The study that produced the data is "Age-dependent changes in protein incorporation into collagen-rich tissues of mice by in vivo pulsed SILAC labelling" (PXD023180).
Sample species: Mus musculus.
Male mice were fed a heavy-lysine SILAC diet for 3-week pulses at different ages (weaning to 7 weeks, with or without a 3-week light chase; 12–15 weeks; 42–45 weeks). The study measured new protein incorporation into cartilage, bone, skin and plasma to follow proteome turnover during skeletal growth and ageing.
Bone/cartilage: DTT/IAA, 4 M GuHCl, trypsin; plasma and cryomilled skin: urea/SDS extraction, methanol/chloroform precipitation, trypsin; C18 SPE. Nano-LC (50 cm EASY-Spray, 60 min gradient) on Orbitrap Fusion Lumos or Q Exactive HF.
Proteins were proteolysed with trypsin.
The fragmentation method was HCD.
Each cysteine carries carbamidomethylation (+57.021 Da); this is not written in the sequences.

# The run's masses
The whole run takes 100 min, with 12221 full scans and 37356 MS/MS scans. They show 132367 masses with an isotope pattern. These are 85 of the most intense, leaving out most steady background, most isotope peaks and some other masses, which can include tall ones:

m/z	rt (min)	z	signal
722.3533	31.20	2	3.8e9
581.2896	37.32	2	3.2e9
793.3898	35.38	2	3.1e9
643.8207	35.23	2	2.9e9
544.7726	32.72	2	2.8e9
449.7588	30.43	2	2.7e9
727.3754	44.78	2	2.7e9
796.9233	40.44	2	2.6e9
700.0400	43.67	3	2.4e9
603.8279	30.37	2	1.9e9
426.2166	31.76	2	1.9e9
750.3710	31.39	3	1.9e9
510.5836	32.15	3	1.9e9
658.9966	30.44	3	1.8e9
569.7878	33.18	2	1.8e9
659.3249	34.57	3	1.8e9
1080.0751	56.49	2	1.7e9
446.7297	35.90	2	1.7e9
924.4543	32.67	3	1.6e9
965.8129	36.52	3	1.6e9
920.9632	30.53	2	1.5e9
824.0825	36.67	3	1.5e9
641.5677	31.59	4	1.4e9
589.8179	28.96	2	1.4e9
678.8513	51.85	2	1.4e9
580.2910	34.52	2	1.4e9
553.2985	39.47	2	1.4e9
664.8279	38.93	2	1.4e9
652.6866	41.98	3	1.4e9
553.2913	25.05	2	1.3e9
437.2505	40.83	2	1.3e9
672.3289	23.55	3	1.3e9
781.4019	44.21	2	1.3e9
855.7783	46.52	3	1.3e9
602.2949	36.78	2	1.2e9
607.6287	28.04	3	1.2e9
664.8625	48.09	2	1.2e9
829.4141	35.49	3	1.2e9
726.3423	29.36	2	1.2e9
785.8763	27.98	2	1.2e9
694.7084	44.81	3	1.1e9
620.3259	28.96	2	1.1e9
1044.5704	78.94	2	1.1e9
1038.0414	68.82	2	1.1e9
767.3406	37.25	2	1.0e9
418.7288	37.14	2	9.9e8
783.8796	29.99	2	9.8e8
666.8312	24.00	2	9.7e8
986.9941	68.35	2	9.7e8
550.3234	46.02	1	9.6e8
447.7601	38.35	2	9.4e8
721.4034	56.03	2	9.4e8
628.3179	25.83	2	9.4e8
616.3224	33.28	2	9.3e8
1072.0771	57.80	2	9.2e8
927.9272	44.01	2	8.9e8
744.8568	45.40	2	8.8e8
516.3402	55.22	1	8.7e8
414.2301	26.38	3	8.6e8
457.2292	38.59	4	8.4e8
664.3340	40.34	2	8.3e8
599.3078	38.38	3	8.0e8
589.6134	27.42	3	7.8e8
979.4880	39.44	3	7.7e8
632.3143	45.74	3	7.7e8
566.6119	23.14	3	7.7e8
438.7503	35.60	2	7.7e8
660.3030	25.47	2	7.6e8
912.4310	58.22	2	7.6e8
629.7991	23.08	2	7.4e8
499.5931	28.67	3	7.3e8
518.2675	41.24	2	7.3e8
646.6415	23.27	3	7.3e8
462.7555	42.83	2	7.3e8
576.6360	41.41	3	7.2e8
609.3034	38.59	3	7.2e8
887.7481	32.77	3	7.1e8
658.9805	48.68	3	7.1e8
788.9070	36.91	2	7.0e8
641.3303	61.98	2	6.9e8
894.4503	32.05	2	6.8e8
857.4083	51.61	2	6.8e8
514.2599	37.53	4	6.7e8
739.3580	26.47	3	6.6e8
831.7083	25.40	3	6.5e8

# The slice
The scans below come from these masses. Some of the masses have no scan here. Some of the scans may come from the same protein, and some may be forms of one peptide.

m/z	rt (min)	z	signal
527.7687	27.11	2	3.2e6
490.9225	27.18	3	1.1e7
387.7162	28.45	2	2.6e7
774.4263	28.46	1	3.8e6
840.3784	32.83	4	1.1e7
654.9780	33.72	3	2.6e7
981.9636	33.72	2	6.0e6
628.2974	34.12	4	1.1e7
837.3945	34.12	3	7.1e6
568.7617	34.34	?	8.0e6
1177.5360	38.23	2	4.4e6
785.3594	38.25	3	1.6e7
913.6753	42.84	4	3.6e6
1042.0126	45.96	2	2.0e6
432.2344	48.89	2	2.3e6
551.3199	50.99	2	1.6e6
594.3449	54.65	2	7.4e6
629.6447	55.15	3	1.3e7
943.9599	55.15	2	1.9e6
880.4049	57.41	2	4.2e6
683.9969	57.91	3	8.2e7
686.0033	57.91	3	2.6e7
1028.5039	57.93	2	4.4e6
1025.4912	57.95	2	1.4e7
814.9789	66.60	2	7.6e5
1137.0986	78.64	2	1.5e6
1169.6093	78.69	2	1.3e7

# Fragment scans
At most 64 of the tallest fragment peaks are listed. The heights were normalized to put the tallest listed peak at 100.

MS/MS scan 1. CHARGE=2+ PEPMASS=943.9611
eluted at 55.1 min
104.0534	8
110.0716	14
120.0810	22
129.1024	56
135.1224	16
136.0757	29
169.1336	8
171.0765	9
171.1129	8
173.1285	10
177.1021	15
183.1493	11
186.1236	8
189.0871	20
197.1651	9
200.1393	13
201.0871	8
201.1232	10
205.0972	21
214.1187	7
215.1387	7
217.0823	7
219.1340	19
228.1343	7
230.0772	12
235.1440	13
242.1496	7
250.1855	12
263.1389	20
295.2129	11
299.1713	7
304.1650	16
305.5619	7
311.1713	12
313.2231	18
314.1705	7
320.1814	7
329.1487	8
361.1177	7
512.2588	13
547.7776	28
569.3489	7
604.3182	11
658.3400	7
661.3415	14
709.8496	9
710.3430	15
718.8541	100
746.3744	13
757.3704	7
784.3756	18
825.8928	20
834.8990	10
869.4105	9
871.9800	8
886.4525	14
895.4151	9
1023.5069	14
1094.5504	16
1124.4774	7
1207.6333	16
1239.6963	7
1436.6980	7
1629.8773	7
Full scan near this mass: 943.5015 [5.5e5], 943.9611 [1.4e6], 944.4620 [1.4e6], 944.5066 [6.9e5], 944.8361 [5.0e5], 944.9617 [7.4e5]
ID: KAISEELDHALNDMTSI
Estimated probability: 0.99
Ions assigned: {"imm M": 104.0534, "imm H": 110.0716, "int TS-H2O": 171.0765, "int TS": 189.0871, "b2": 200.1393, "y2-H2O": 201.1232, "int SE": 217.0823, "y2": 219.1340, "int LN": 228.1343, "int ND": 230.0772, "b3-H2O": 295.2129, "int ALN": 299.1713, "b3": 313.2231, "y3": 320.1814, "int NDM": 361.1177, "b9 2+": 512.2588, "b10 2+": 547.7776, "b11 2+": 604.3182, "b6": 658.3400, "b12 2+": 661.3415, "b13-H2O 2+": 709.8496, "b13-NH3 2+": 710.3430, "b13 2+": 718.8541, "b14 2+": 784.3756, "b15-H2O 2+": 825.8928, "b15 2+": 834.8990, "b8": 886.4525, "b9": 1023.5069, "b10": 1094.5504, "b11": 1207.6333, "b13": 1436.6980}

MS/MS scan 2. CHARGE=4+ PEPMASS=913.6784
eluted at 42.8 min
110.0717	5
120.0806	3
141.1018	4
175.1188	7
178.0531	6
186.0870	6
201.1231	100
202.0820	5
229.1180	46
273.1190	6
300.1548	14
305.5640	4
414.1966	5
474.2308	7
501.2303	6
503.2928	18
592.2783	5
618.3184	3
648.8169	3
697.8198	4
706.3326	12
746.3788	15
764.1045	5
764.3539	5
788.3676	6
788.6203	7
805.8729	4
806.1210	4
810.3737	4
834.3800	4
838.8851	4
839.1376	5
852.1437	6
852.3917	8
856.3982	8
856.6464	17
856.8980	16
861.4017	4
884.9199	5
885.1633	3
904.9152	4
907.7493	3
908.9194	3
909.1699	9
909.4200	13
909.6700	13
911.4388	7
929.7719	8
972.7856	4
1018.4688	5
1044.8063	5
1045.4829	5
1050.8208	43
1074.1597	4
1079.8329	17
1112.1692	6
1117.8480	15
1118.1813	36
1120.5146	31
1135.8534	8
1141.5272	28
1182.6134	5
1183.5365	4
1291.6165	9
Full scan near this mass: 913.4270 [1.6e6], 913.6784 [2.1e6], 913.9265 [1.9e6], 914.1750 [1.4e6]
ID: DIANSPHELYRN[Deamidated]NYATMRPDSTEIDQDTINR via the M+1 peak
Estimated probability: 0.75
Alternative assignments: DIANSPHELYRNNYATMRPDSTEIDQDTINR via the M+2 peak 0.15
The 1 Da shift has two readings: isotope or deamidation.
Ions assigned (top candidate): {"imm H": 110.0717, "y1": 175.1188, "int AN": 186.0870, "a2": 201.1231, "int NS": 202.0820, "b2": 229.1180, "int ANS": 273.1190, "b3": 300.1548, "b4": 414.1966, "b5": 501.2303, "y4": 503.2928, "y5": 618.3184, "b11 2+": 648.8169, "b12-NH3 2+": 697.8198, "b12 2+": 706.3326, "y6": 746.3788, "y29 4+": 856.3982, "y29 4+ 13C": 856.6464, "y29 4+ 13C2": 856.8980, "y7": 861.4017, "p-H2O 4+": 908.9194, "p-NH3 4+": 909.1699, "p-NH3 4+ 13C": 909.4200, "p-NH3 4+ 13C2": 909.6700, "y23 3+": 929.7719, "y24 3+": 972.7856, "y25 3+": 1018.4688, "y26 3+": 1050.8208, "y27 3+": 1079.8329, "y28 3+": 1117.8480, "y28 3+ 13C": 1118.1813, "y19 2+": 1120.5146, "y29 3+": 1141.5272, "y11": 1291.6165}

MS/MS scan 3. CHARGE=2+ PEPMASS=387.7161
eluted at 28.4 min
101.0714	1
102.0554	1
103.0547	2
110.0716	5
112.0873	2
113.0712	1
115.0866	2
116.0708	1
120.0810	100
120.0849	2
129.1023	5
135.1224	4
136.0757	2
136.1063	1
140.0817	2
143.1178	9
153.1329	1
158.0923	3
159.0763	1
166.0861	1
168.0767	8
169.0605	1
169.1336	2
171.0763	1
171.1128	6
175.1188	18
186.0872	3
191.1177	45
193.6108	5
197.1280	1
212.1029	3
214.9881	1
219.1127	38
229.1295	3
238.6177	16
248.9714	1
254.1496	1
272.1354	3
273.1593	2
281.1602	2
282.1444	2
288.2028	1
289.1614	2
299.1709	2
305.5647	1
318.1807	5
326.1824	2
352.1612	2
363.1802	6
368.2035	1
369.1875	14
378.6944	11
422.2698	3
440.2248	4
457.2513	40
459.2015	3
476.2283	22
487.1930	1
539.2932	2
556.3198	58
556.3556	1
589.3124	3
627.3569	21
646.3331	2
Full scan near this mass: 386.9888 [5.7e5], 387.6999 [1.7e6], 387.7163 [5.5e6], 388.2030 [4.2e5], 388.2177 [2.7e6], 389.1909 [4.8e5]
ID: FAVAPNR
Estimated probability: 0.98
Ions assigned: {"imm R-NH3": 112.0873, "imm F": 120.0810, "int AV-CO": 143.1178, "y1-NH3": 158.0923, "int AV": 171.1128, "y1": 175.1188, "a2": 191.1177, "int PN": 212.1029, "b2": 219.1127, "y4 2+": 229.1295, "y2-NH3": 272.1354, "y2": 289.1614, "b3": 318.1807, "y3-H2O": 368.2035, "y3-NH3": 369.1875, "y4-NH3": 440.2248, "y4": 457.2513, "y5-NH3": 539.2932, "y5": 556.3198, "y6": 627.3569}

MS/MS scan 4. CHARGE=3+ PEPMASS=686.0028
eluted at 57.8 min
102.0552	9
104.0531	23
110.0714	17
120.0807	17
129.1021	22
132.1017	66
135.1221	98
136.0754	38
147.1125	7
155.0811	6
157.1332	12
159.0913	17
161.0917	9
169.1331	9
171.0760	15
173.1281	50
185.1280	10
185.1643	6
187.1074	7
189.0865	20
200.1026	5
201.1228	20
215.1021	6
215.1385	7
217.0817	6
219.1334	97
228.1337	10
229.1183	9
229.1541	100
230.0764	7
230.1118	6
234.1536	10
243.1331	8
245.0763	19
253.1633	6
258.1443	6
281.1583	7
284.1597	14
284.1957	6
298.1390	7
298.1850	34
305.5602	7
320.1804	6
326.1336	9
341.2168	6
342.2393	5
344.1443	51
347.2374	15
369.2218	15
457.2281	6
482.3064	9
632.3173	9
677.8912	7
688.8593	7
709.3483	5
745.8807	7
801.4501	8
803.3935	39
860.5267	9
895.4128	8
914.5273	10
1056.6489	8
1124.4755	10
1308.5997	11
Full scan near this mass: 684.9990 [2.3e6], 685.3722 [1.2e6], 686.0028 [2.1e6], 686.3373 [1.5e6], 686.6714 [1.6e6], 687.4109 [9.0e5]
Compared with scan 1, the neutral mass is about 169.08 Da heavier. The peaks in common include that scan's y2 and y3. Shifted by that mass, divided by the ion's charge: scan 1's b2 to 369.2218 (b3 here), b3 to 482.3064 (b4 here), b10 2+ to 632.3173 (b11 2+ here), b11 2+ to 688.8593 (b12 2+ here), b12 2+ to 745.8807 (b13 2+ here).
ID: YK[Label:13C(6)]AISEELDHALNDMTSI
Estimated probability: 0.99
Ions assigned: {"imm E": 102.0552, "imm M": 104.0531, "imm H": 110.0714, "y1": 132.1017, "imm Y": 136.0754, "y2-H2O": 201.1228, "y2": 219.1334, "b2-NH3": 281.1583, "b2": 298.1850, "y3": 320.1804, "b3": 369.2218, "b4": 482.3064, "b11 2+": 632.3173, "b12 2+": 688.8593, "b13 2+": 745.8807, "b14 2+": 803.3935}

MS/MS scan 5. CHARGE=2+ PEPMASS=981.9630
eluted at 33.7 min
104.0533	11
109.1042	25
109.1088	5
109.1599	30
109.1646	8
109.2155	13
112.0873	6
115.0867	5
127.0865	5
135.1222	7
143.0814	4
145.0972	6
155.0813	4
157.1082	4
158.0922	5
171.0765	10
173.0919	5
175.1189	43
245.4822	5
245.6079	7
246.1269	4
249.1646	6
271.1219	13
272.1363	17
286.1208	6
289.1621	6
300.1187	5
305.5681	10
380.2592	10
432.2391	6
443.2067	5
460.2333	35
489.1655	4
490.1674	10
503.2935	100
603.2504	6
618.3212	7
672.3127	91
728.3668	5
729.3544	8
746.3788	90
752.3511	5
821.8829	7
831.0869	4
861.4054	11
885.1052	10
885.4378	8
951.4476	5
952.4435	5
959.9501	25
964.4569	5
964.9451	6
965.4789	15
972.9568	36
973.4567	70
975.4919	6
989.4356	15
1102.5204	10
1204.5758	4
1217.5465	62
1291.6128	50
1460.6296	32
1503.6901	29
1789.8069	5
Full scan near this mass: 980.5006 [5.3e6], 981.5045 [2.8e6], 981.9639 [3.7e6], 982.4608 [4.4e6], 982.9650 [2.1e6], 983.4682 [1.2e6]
ID: ATMRPDSTEIDQDTINR
Estimated probability: 0.99
Ions assigned: {"imm M": 104.0533, "imm R-NH3": 112.0873, "a2": 145.0972, "b2-H2O": 155.0813, "y1-H2O": 157.1082, "y1-NH3": 158.0922, "b2": 173.0919, "y1": 175.1189, "y2-NH3": 272.1363, "b3-H2O": 286.1208, "y2": 289.1621, "int PDS": 300.1187, "a4": 432.2391, "b4-NH3": 443.2067, "b4": 460.2333, "y4": 503.2935, "y5": 618.3212, "b6": 672.3127, "y6-H2O": 728.3668, "y6-NH3": 729.3544, "y6": 746.3788, "y13 2+": 752.3511, "y14-NH3 2+": 821.8829, "y7": 861.4054, "p-H2O 2+": 972.9568, "p-NH3 2+": 973.4567, "b9": 989.4356, "b10": 1102.5204, "y10": 1204.5758, "b11": 1217.5465, "y11": 1291.6128, "b13": 1460.6296, "y13": 1503.6901}

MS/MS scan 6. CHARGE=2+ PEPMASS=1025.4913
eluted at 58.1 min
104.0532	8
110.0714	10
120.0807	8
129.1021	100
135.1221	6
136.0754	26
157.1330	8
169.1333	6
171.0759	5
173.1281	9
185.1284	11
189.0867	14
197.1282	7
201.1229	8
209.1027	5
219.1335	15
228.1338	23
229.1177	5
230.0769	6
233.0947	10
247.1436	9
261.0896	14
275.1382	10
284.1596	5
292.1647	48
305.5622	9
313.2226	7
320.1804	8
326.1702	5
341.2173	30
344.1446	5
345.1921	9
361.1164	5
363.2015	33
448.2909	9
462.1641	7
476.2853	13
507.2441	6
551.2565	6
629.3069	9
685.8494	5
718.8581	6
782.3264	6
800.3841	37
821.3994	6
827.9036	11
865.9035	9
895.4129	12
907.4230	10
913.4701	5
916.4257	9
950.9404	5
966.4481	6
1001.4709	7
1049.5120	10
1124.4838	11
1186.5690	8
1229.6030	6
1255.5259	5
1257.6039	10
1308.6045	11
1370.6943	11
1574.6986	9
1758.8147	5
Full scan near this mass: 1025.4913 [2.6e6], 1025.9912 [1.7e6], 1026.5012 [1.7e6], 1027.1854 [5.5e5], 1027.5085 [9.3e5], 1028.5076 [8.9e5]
Compared with scan 4, the neutral mass is about 6.02 Da lighter. Shared peaks include scan 4's y2 and y3. Moved by the same mass, divided by the ion's charge: scan 4's b2 to 292.1647, b3 to 363.2015, b4 to 476.2853, b11 2+ to 629.3069, b12 2+ to 685.8494.
ID: YKAISEELDHALNDMTSI
Estimated probability: 0.99
Ions assigned: {"imm M": 104.0532, "imm H": 110.0714, "imm Y": 136.0754, "int AI-CO": 157.1330, "int TS-H2O": 171.0759, "int AI": 185.1284, "int TS": 189.0867, "y2-H2O": 201.1229, "int HA": 209.1027, "y2": 219.1335, "int LN": 228.1338, "int LD": 229.1177, "int ND": 230.0769, "int MT": 233.0947, "b2-NH3": 275.1382, "b2": 292.1647, "int KAI": 313.2226, "y3": 320.1804, "b3-H2O": 345.1921, "int NDM": 361.1164, "b3": 363.2015, "a4": 448.2909, "int NDMT": 462.1641, "b4": 476.2853, "b11 2+": 629.3069, "b12 2+": 685.8494, "b14 2+": 800.3841, "b7": 821.3994, "b15 2+": 865.9035, "b16-H2O 2+": 907.4230, "b16 2+": 916.4257, "b17-H2O 2+": 950.9404, "y9": 1001.4709, "b9": 1049.5120, "b10": 1186.5690, "b11": 1257.6039, "b12": 1370.6943, "y14": 1574.6986, "y16": 1758.8147}

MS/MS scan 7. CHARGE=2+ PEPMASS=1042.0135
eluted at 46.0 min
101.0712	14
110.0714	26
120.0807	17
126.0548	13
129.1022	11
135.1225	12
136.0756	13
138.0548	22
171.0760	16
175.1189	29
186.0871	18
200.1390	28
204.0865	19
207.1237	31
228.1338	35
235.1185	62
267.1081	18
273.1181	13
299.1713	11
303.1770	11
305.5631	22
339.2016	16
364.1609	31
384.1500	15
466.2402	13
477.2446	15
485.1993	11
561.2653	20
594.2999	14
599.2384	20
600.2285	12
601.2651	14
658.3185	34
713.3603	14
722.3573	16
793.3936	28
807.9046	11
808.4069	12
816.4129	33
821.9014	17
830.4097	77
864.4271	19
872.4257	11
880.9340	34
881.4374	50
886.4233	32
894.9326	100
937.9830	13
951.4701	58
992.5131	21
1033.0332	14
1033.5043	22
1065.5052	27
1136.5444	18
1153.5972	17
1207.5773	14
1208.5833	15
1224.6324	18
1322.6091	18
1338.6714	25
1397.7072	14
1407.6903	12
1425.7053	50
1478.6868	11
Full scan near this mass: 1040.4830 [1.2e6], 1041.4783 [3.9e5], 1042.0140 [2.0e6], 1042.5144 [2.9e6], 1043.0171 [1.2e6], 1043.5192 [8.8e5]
ID: NLNEQGLRDIANSPHELY
Estimated probability: 0.99
Ions assigned: {"imm Q": 101.0712, "imm H": 110.0714, "imm Y": 136.0756, "int QG": 186.0871, "a2": 200.1390, "int PH-CO": 207.1237, "b2": 228.1338, "int PH": 235.1185, "int HE": 267.1081, "int ANS": 273.1181, "int QGL": 299.1713, "int PHE": 364.1609, "int PHEL": 477.2446, "y4": 561.2653, "y5": 658.3185, "b13 2+": 713.3603, "b15-NH3 2+": 821.9014, "b15 2+": 830.4097, "b16-NH3 2+": 886.4233, "b16 2+": 894.9326, "b17 2+": 951.4701, "p-NH3 2+": 1033.5043, "b10": 1153.5972, "b11": 1224.6324, "b12": 1338.6714, "a13": 1397.7072, "b13-H2O": 1407.6903, "b13": 1425.7053}

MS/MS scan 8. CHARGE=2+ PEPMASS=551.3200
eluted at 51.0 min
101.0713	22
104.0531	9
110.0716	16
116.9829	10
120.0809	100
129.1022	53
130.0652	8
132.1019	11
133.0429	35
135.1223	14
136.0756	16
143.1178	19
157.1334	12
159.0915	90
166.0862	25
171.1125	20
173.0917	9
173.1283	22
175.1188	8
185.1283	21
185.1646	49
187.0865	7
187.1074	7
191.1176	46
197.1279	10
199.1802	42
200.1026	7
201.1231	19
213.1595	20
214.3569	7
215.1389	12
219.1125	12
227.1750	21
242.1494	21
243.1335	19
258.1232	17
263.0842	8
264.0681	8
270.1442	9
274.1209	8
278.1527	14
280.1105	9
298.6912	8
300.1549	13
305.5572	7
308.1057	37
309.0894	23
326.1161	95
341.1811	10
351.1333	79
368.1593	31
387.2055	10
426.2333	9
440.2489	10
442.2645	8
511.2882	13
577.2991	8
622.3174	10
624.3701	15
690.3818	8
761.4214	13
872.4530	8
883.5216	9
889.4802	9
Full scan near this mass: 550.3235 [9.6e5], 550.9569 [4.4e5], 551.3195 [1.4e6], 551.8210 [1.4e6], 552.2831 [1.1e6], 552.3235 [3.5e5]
ID: VLQALEGLKM
Estimated probability: 0.85
Ions assigned: {"imm Q": 101.0713, "imm M": 104.0531, "a2": 185.1646, "b2": 213.1595, "y2": 278.1527, "y5": 577.2991, "y6": 690.3818, "y7": 761.4214, "y8-NH3": 872.4530, "y8": 889.4802}

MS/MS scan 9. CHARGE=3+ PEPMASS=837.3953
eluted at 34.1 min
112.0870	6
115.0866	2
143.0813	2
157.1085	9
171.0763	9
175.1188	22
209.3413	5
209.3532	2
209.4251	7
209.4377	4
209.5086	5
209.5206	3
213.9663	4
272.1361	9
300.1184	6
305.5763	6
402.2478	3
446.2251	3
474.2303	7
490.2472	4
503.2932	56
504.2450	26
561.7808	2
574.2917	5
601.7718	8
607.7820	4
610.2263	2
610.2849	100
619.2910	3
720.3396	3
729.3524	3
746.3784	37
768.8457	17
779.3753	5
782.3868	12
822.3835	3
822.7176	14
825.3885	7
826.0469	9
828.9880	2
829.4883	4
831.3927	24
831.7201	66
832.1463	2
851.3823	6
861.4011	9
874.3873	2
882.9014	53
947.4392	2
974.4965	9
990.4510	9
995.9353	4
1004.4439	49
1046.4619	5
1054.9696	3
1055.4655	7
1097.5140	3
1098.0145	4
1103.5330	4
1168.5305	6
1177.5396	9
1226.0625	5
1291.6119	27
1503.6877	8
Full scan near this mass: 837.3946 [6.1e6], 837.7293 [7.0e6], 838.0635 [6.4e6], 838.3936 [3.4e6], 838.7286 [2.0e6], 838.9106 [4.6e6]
Relative to scan 5, this peptide measures about 547.25 Da heavier. Recurring here: scan 5's y1, y4, y6, y7, y11 and y13. Shifted by that mass: scan 5's b2 to 720.3396 (b6 here).
ID: RNNYATMRPDSTEIDQDTINR
Estimated probability: 0.99
Ions assigned: {"imm R-NH3": 112.0870, "y1-H2O": 157.1085, "y1": 175.1188, "y2-NH3": 272.1361, "int PDS": 300.1184, "y3": 402.2478, "y4": 503.2932, "b8 2+": 504.2450, "b10-NH3 2+": 601.7718, "b10 2+": 610.2849, "b5": 619.2910, "b6": 720.3396, "y6-NH3": 729.3524, "y6": 746.3784, "b13 2+": 768.8457, "b14 2+": 825.3885, "p-H2O 3+": 831.3927, "p-NH3 3+": 831.7201, "b7": 851.3823, "y7": 861.4011, "b15-NH3 2+": 874.3873, "b15 2+": 882.9014, "y8": 974.4965, "b8-NH3": 990.4510, "b17-NH3 2+": 995.9353, "b17 2+": 1004.4439, "b18-NH3 2+": 1046.4619, "b18 2+": 1054.9696, "y9": 1103.5330, "b20 2+": 1168.5305, "y20 2+": 1177.5396, "y11": 1291.6119, "y13": 1503.6877}

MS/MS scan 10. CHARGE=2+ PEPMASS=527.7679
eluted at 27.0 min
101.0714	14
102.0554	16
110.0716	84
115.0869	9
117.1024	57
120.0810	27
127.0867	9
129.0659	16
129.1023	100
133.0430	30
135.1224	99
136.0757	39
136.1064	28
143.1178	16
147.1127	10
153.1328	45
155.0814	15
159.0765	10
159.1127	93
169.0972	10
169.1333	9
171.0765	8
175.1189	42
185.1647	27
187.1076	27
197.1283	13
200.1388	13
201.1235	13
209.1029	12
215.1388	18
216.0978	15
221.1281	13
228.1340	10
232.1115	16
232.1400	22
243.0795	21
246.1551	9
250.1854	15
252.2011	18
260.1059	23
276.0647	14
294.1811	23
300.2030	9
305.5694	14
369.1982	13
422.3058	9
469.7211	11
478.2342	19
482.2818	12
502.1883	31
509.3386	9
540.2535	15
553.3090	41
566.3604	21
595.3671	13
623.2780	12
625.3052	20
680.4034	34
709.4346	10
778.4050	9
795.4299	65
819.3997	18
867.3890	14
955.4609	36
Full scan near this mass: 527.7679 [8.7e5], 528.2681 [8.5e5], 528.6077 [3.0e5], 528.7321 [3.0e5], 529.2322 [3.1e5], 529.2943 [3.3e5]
ID: TNEDLLHGR
Estimated probability: 0.85
Ions assigned: {"imm E": 102.0554, "imm H": 110.0716, "y1": 175.1189, "b2": 216.0978, "y2": 232.1400, "y3": 369.1982, "y4": 482.2818, "y5": 595.3671}

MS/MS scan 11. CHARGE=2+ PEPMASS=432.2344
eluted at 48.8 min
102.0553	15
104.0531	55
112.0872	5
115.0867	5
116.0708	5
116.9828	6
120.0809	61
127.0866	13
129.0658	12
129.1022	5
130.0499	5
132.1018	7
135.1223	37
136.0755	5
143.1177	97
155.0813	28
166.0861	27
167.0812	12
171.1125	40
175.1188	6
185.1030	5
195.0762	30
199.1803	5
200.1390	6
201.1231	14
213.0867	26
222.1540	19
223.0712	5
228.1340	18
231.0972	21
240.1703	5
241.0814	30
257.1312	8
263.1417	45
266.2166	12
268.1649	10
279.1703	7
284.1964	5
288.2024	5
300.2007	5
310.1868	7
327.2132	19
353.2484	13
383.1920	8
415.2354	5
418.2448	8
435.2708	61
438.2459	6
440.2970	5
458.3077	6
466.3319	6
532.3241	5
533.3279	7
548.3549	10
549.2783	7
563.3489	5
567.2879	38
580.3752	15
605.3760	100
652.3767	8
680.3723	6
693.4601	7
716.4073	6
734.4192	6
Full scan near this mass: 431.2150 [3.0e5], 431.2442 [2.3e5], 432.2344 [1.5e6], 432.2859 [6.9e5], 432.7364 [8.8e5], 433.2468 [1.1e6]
ID: EEGIRLF
Estimated probability: 0.99
Ions assigned: {"a1": 102.0553, "imm R-NH3": 112.0872, "imm F": 120.0809, "y1": 166.0861, "a2": 231.0972, "b2-H2O": 241.0814, "y2": 279.1703, "int GIR": 327.2132, "y3-NH3": 418.2448, "y3": 435.2708, "int GIRL": 440.2970, "y4": 548.3549, "b5-H2O": 567.2879, "y5": 605.3760, "b6-H2O": 680.3723, "y6-H2O": 716.4073, "y6": 734.4192}

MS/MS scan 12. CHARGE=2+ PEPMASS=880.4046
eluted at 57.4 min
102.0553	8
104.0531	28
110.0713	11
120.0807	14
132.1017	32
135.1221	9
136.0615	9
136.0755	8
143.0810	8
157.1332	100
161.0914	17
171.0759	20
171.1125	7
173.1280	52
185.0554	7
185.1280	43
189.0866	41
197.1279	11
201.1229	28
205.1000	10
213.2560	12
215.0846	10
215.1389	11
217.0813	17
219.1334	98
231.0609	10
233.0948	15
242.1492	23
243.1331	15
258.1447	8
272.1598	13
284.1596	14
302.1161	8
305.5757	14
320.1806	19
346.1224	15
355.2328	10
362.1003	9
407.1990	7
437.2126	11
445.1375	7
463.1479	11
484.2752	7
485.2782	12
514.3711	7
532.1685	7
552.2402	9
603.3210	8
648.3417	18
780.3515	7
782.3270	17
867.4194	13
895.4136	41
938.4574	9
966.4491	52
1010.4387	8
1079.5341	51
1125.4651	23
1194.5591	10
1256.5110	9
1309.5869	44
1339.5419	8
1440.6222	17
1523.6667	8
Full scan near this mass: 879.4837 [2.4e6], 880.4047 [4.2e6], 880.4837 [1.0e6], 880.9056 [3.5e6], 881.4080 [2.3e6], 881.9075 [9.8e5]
Against scan 1, this peptide measures about 127.11 Da lighter. Shared peaks include scan 1's y2 and y3. Shifted by that mass: scan 1's b13 to 1309.5869 (b12 here).
ID: AISEELDHALN[Deamidated]DMTSI
Estimated probability: 0.99
Ions assigned: {"imm E": 102.0553, "imm M": 104.0531, "imm H": 110.0713, "y1": 132.1017, "a2": 157.1332, "int TS-CO": 161.0914, "int TS-H2O": 171.0759, "b2": 185.1280, "int TS": 189.0866, "y2-H2O": 201.1229, "int MT-CO": 205.1000, "int MT-H2O": 215.0846, "int EL-CO": 215.1389, "int SE": 217.0813, "y2": 219.1334, "int N[Deamidated]D": 231.0609, "int MT": 233.0948, "int EL": 243.1331, "b3": 272.1598, "y3": 320.1806, "int SEE": 346.1224, "int N[Deamidated]DM": 362.1003, "int LDHA": 437.2126, "int N[Deamidated]DMT": 463.1479, "a8": 867.4194, "b8": 895.4136, "a9": 938.4574, "b9": 966.4491, "b10": 1079.5341, "b11": 1194.5591, "b12": 1309.5869, "b13": 1440.6222, "b14-H2O": 1523.6667}

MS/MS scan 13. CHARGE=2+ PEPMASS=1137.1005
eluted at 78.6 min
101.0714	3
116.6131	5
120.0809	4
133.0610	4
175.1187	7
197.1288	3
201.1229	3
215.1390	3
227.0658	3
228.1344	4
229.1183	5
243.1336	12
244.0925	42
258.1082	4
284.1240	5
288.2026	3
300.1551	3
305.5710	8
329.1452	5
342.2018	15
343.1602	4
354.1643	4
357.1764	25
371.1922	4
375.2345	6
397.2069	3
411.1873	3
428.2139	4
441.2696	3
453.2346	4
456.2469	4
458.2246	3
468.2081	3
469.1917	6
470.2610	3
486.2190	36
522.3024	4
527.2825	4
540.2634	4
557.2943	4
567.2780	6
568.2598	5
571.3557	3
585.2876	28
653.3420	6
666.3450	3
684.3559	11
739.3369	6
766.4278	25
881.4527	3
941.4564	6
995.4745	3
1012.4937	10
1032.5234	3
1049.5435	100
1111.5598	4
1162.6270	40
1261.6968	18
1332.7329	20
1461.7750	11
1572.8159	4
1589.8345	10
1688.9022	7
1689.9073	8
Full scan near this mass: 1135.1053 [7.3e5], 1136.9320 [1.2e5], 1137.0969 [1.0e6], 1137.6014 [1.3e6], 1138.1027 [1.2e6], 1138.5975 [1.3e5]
ID: DQLEVVQEAVLPADIMFSLR
Estimated probability: 0.99
Ions assigned: {"imm Q": 101.0714, "imm F": 120.0809, "y1": 175.1187, "int SL": 201.1229, "int LE-CO": 215.1390, "b2-NH3": 227.0658, "int VQ": 228.1344, "int EV": 229.1183, "int LE": 243.1336, "b2": 244.0925, "int QE": 258.1082, "int PAD": 284.1240, "y2": 288.2026, "int EAV": 300.1551, "int QEA": 329.1452, "int LEV": 342.2018, "b3": 357.1764, "int QLE": 371.1922, "y3": 375.2345, "int LPAD": 397.2069, "int VQEA": 428.2139, "int LEVV": 441.2696, "int EVVQ": 456.2469, "a4": 458.2246, "b4-H2O": 468.2081, "b4-NH3": 469.1917, "int QLEV": 470.2610, "b4": 486.2190, "y4": 522.3024, "a5": 557.2943, "b5-H2O": 567.2780, "b5-NH3": 568.2598, "b5": 585.2876, "y5": 653.3420, "b6-H2O": 666.3450, "b6": 684.3559, "y6": 766.4278, "y7": 881.4527, "b8": 941.4564, "b9-NH3": 995.4745, "b9": 1012.4937, "y9-NH3": 1032.5234, "y9": 1049.5435, "b10": 1111.5598, "y10": 1162.6270, "y11": 1261.6968, "y12": 1332.7329, "y13": 1461.7750, "y14-NH3": 1572.8159, "y14": 1589.8345, "y15": 1688.9022, "y15 13C": 1689.9073}

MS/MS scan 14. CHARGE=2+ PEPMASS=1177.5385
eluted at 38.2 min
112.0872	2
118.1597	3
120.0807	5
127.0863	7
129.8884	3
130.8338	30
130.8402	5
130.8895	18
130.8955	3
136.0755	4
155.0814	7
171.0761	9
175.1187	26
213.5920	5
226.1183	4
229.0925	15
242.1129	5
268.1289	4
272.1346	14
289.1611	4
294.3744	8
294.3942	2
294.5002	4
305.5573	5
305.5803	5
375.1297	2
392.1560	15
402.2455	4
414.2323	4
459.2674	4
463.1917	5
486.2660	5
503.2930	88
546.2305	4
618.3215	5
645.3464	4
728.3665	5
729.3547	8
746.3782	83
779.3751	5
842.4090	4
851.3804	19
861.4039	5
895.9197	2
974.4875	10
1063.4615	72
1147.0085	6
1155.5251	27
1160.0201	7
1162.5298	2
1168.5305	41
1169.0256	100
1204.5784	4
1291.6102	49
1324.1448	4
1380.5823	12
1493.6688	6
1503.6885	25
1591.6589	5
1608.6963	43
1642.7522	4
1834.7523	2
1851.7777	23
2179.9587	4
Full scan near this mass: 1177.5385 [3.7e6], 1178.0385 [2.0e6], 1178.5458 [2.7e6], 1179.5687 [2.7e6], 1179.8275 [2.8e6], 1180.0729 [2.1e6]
Against scan 9, the neutral mass is about 156.10 Da lighter. Recurring here: that scan's y1, y3, y4, y6, y7, y8, y11 and y13. Shifted by that mass: that scan's b5 to 463.1917 (b4 here).
ID: NNYATMRPDSTEIDQDTINR
Estimated probability: 0.99
Ions assigned: {"imm R-NH3": 112.0872, "imm Y": 136.0755, "y1": 175.1187, "b2": 229.0925, "y2-NH3": 272.1346, "y2": 289.1611, "b3-NH3": 375.1297, "b3": 392.1560, "y3": 402.2455, "b4": 463.1917, "y4-NH3": 486.2660, "y4": 503.2930, "b5-H2O": 546.2305, "y5": 618.3215, "y6-H2O": 728.3665, "y6-NH3": 729.3547, "y6": 746.3782, "b7": 851.3804, "y7": 861.4039, "y15 2+": 895.9197, "y8": 974.4875, "b9": 1063.4615, "p-H2O 2+": 1168.5305, "p-NH3 2+": 1169.0256, "y10": 1204.5784, "y11": 1291.6102, "b12": 1380.5823, "b13": 1493.6688, "y13": 1503.6885, "b14-NH3": 1591.6589, "b14": 1608.6963, "y14-NH3": 1642.7522, "b16-NH3": 1834.7523, "b16": 1851.7777, "b19": 2179.9587}

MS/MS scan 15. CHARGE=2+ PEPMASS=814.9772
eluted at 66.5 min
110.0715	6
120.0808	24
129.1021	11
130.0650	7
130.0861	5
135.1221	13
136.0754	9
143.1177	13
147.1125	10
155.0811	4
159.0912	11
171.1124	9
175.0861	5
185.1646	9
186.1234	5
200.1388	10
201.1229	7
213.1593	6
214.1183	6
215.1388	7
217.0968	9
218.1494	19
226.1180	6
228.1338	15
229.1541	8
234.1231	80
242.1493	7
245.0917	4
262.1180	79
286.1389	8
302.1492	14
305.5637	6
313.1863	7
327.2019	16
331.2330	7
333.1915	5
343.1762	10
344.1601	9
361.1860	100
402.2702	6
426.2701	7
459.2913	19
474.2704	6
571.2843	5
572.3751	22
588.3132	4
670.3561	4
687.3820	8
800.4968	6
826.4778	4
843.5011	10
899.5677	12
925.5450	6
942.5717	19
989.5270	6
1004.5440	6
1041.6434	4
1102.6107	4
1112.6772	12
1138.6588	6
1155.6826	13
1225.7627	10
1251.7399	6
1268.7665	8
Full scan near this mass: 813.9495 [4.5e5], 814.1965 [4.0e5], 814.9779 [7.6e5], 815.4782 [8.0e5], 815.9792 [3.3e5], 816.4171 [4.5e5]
ID: NFVINVVNR[Deamidated]LGAIAK
Estimated probability: 0.90
Ions assigned: {"imm F": 120.0808, "y1-H2O": 129.1021, "y1-NH3": 130.0861, "int LG-CO": 143.1177, "y1": 147.1125, "int LG": 171.1124, "int VI-CO": 185.1646, "int NV-CO": 186.1234, "y2-H2O": 200.1388, "y2-NH3": 201.1229, "int VI": 213.1593, "int NV": 214.1183, "y2": 218.1494, "int IN": 228.1338, "a2": 234.1231, "int LGA": 242.1493, "b2-NH3": 245.0917, "b2": 262.1180, "int NVV": 313.1863, "int VIN": 327.2019, "y3": 331.2330, "a3": 333.1915, "b3-H2O": 343.1762, "b3-NH3": 344.1601, "b3": 361.1860, "y4": 402.2702, "int VINV": 426.2701, "y5": 459.2913, "b4": 474.2704, "b5-NH3": 571.2843, "y6": 572.3751, "b5": 588.3132, "b6-NH3": 670.3561, "b6": 687.3820, "y8-NH3": 826.4778, "y8": 843.5011, "y9-NH3": 925.5450, "y9": 942.5717, "y10": 1041.6434, "y11-NH3": 1138.6588, "y11": 1155.6826, "y12-NH3": 1251.7399, "y12": 1268.7665}

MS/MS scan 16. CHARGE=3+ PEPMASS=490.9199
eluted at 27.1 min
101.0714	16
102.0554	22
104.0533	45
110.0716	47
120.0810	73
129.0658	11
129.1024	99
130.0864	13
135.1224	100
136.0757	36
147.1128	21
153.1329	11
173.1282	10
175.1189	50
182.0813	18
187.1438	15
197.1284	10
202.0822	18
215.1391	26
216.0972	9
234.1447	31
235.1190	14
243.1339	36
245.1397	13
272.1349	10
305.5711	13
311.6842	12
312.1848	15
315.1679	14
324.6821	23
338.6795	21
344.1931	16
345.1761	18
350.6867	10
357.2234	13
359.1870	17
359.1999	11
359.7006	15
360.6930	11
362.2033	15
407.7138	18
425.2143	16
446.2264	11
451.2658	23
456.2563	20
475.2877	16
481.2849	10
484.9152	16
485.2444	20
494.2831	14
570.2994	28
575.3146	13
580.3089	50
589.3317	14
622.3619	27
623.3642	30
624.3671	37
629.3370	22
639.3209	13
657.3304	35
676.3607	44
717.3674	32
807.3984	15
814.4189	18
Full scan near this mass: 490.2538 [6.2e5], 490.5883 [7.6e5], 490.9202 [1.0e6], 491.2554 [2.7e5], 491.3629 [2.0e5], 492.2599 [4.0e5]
ID: RDIANSPHELYR
Estimated probability: 0.99
Ions assigned: {"imm E": 102.0554, "imm H": 110.0716, "imm Y": 136.0757, "y1": 175.1189, "b2": 272.1349, "a3": 357.2234, "y5 2+": 359.1870, "y6 2+": 407.7138, "b8 2+": 446.2264, "y3": 451.2658, "b4": 456.2563, "p-H2O 3+": 484.9152, "p-NH3 3+": 485.2444, "b5": 570.2994, "y4": 580.3089, "a6": 629.3370, "b6-H2O": 639.3209, "b6": 657.3304, "y5": 717.3674, "y6": 814.4189}

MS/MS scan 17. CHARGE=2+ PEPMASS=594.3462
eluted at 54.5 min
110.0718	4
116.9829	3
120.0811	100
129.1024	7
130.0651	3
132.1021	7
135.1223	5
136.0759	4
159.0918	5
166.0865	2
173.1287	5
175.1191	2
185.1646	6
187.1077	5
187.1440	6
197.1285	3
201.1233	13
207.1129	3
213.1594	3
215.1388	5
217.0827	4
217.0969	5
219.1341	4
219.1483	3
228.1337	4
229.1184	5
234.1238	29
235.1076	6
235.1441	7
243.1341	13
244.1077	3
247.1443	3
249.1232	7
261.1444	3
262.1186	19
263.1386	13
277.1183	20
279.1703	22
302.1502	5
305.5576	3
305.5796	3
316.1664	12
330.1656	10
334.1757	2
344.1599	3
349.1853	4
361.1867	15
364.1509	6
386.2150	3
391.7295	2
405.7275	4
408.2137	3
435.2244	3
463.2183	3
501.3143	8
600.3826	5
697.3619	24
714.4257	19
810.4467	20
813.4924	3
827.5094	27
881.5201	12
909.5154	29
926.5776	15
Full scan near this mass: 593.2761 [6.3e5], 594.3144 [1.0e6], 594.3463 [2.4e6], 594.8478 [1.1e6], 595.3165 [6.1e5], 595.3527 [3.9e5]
Against scan 15, the neutral mass is about 441.26 Da lighter. Shared peaks include that scan's b2 and b3. Moved by the same mass: scan 15's y9 to 501.3143 (y4 here), y10 to 600.3826 (y5 here), y11 to 714.4257 (y6 here), y12 to 827.5094 (y7 here).
ID: NFVINVVNRL
Estimated probability: 0.99
Ions assigned: {"imm F": 120.0811, "y1": 132.1021, "int VI-CO": 185.1646, "int VI": 213.1594, "int FV-CO": 219.1483, "int IN": 228.1337, "a2": 234.1238, "b2-H2O": 244.1077, "int FV": 247.1443, "b2": 262.1186, "b3-NH3": 344.1599, "b3": 361.1867, "y4": 501.3143, "y5": 600.3826, "y6": 714.4257, "y7": 827.5094, "y8": 926.5776}

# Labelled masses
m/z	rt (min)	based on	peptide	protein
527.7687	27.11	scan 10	TNEDLLHGR	Cspg4
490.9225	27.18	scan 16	RDIANSPHELYR	Col6a2
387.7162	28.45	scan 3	FAVAPNR	Col6a2
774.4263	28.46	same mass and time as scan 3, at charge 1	FAVAPNR	Col6a2
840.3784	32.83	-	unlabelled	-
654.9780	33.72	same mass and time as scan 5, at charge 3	ATMRPDSTEIDQDTINR	Col6a2
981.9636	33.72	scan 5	ATMRPDSTEIDQDTINR	Col6a2
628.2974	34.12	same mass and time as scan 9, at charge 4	RNNYATMRPDSTEIDQDTINR	Col6a2
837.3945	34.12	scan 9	RNNYATMRPDSTEIDQDTINR	Col6a2
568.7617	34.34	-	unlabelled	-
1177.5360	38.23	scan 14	NNYATMRPDSTEIDQDTINR	Col6a2
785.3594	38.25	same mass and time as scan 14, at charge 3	NNYATMRPDSTEIDQDTINR	Col6a2
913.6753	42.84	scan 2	DIANSPHELYRN[Deamidated]NYATMRPDSTEIDQDTINR via the M+1 peak (uncertain)	Col6a2
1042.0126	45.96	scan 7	NLNEQGLRDIANSPHELY	Col6a2
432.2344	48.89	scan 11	EEGIRLF	Col6a2 (or a close relative)
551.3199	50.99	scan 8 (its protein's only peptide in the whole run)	VLQALEGLKM	Rps19 (rests on one peptide)
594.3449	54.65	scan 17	NFVINVVNRL	Col6a2
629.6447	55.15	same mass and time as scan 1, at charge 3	KAISEELDHALNDMTSI	Tpm1
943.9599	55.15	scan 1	KAISEELDHALNDMTSI	Tpm1
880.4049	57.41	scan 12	AISEELDHALN[Deamidated]DMTSI	Tpm1
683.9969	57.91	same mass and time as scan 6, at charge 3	YKAISEELDHALNDMTSI	Tpm1
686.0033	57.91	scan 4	YK[Label:13C(6)]AISEELDHALNDMTSI	Tpm1
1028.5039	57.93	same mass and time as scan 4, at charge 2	YK[Label:13C(6)]AISEELDHALNDMTSI	Tpm1
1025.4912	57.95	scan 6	YKAISEELDHALNDMTSI	Tpm1
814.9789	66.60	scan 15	NFVINVVNR[Deamidated]LGAIAK	Col6a2
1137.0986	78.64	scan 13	DQLEVVQEAVLPADIMFSLR	Cspg4
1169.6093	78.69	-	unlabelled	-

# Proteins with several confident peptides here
- Scans 1, 4, 6 and 12: 3 peptides of Tropomyosin alpha-1 chain (Tpm1, P58771). These scans cover residues 267-284 of its 284 residues.
- Scans 2, 3, 5, 7, 9, 11, 14, 15, 16 and 17: 10 peptides of Collagen alpha-2(VI) chain (Col6a2, Q02788). These scans cover residues 197-248 and 651-665 of its 1034 residues. 1 of the peptides could also come from a close relative.
- Scans 10 and 13: 2 peptides of Chondroitin sulfate proteoglycan 4 (Cspg4, Q8VHY0). These scans cover residues 966-974 and 1265-1284 of its 2327 residues.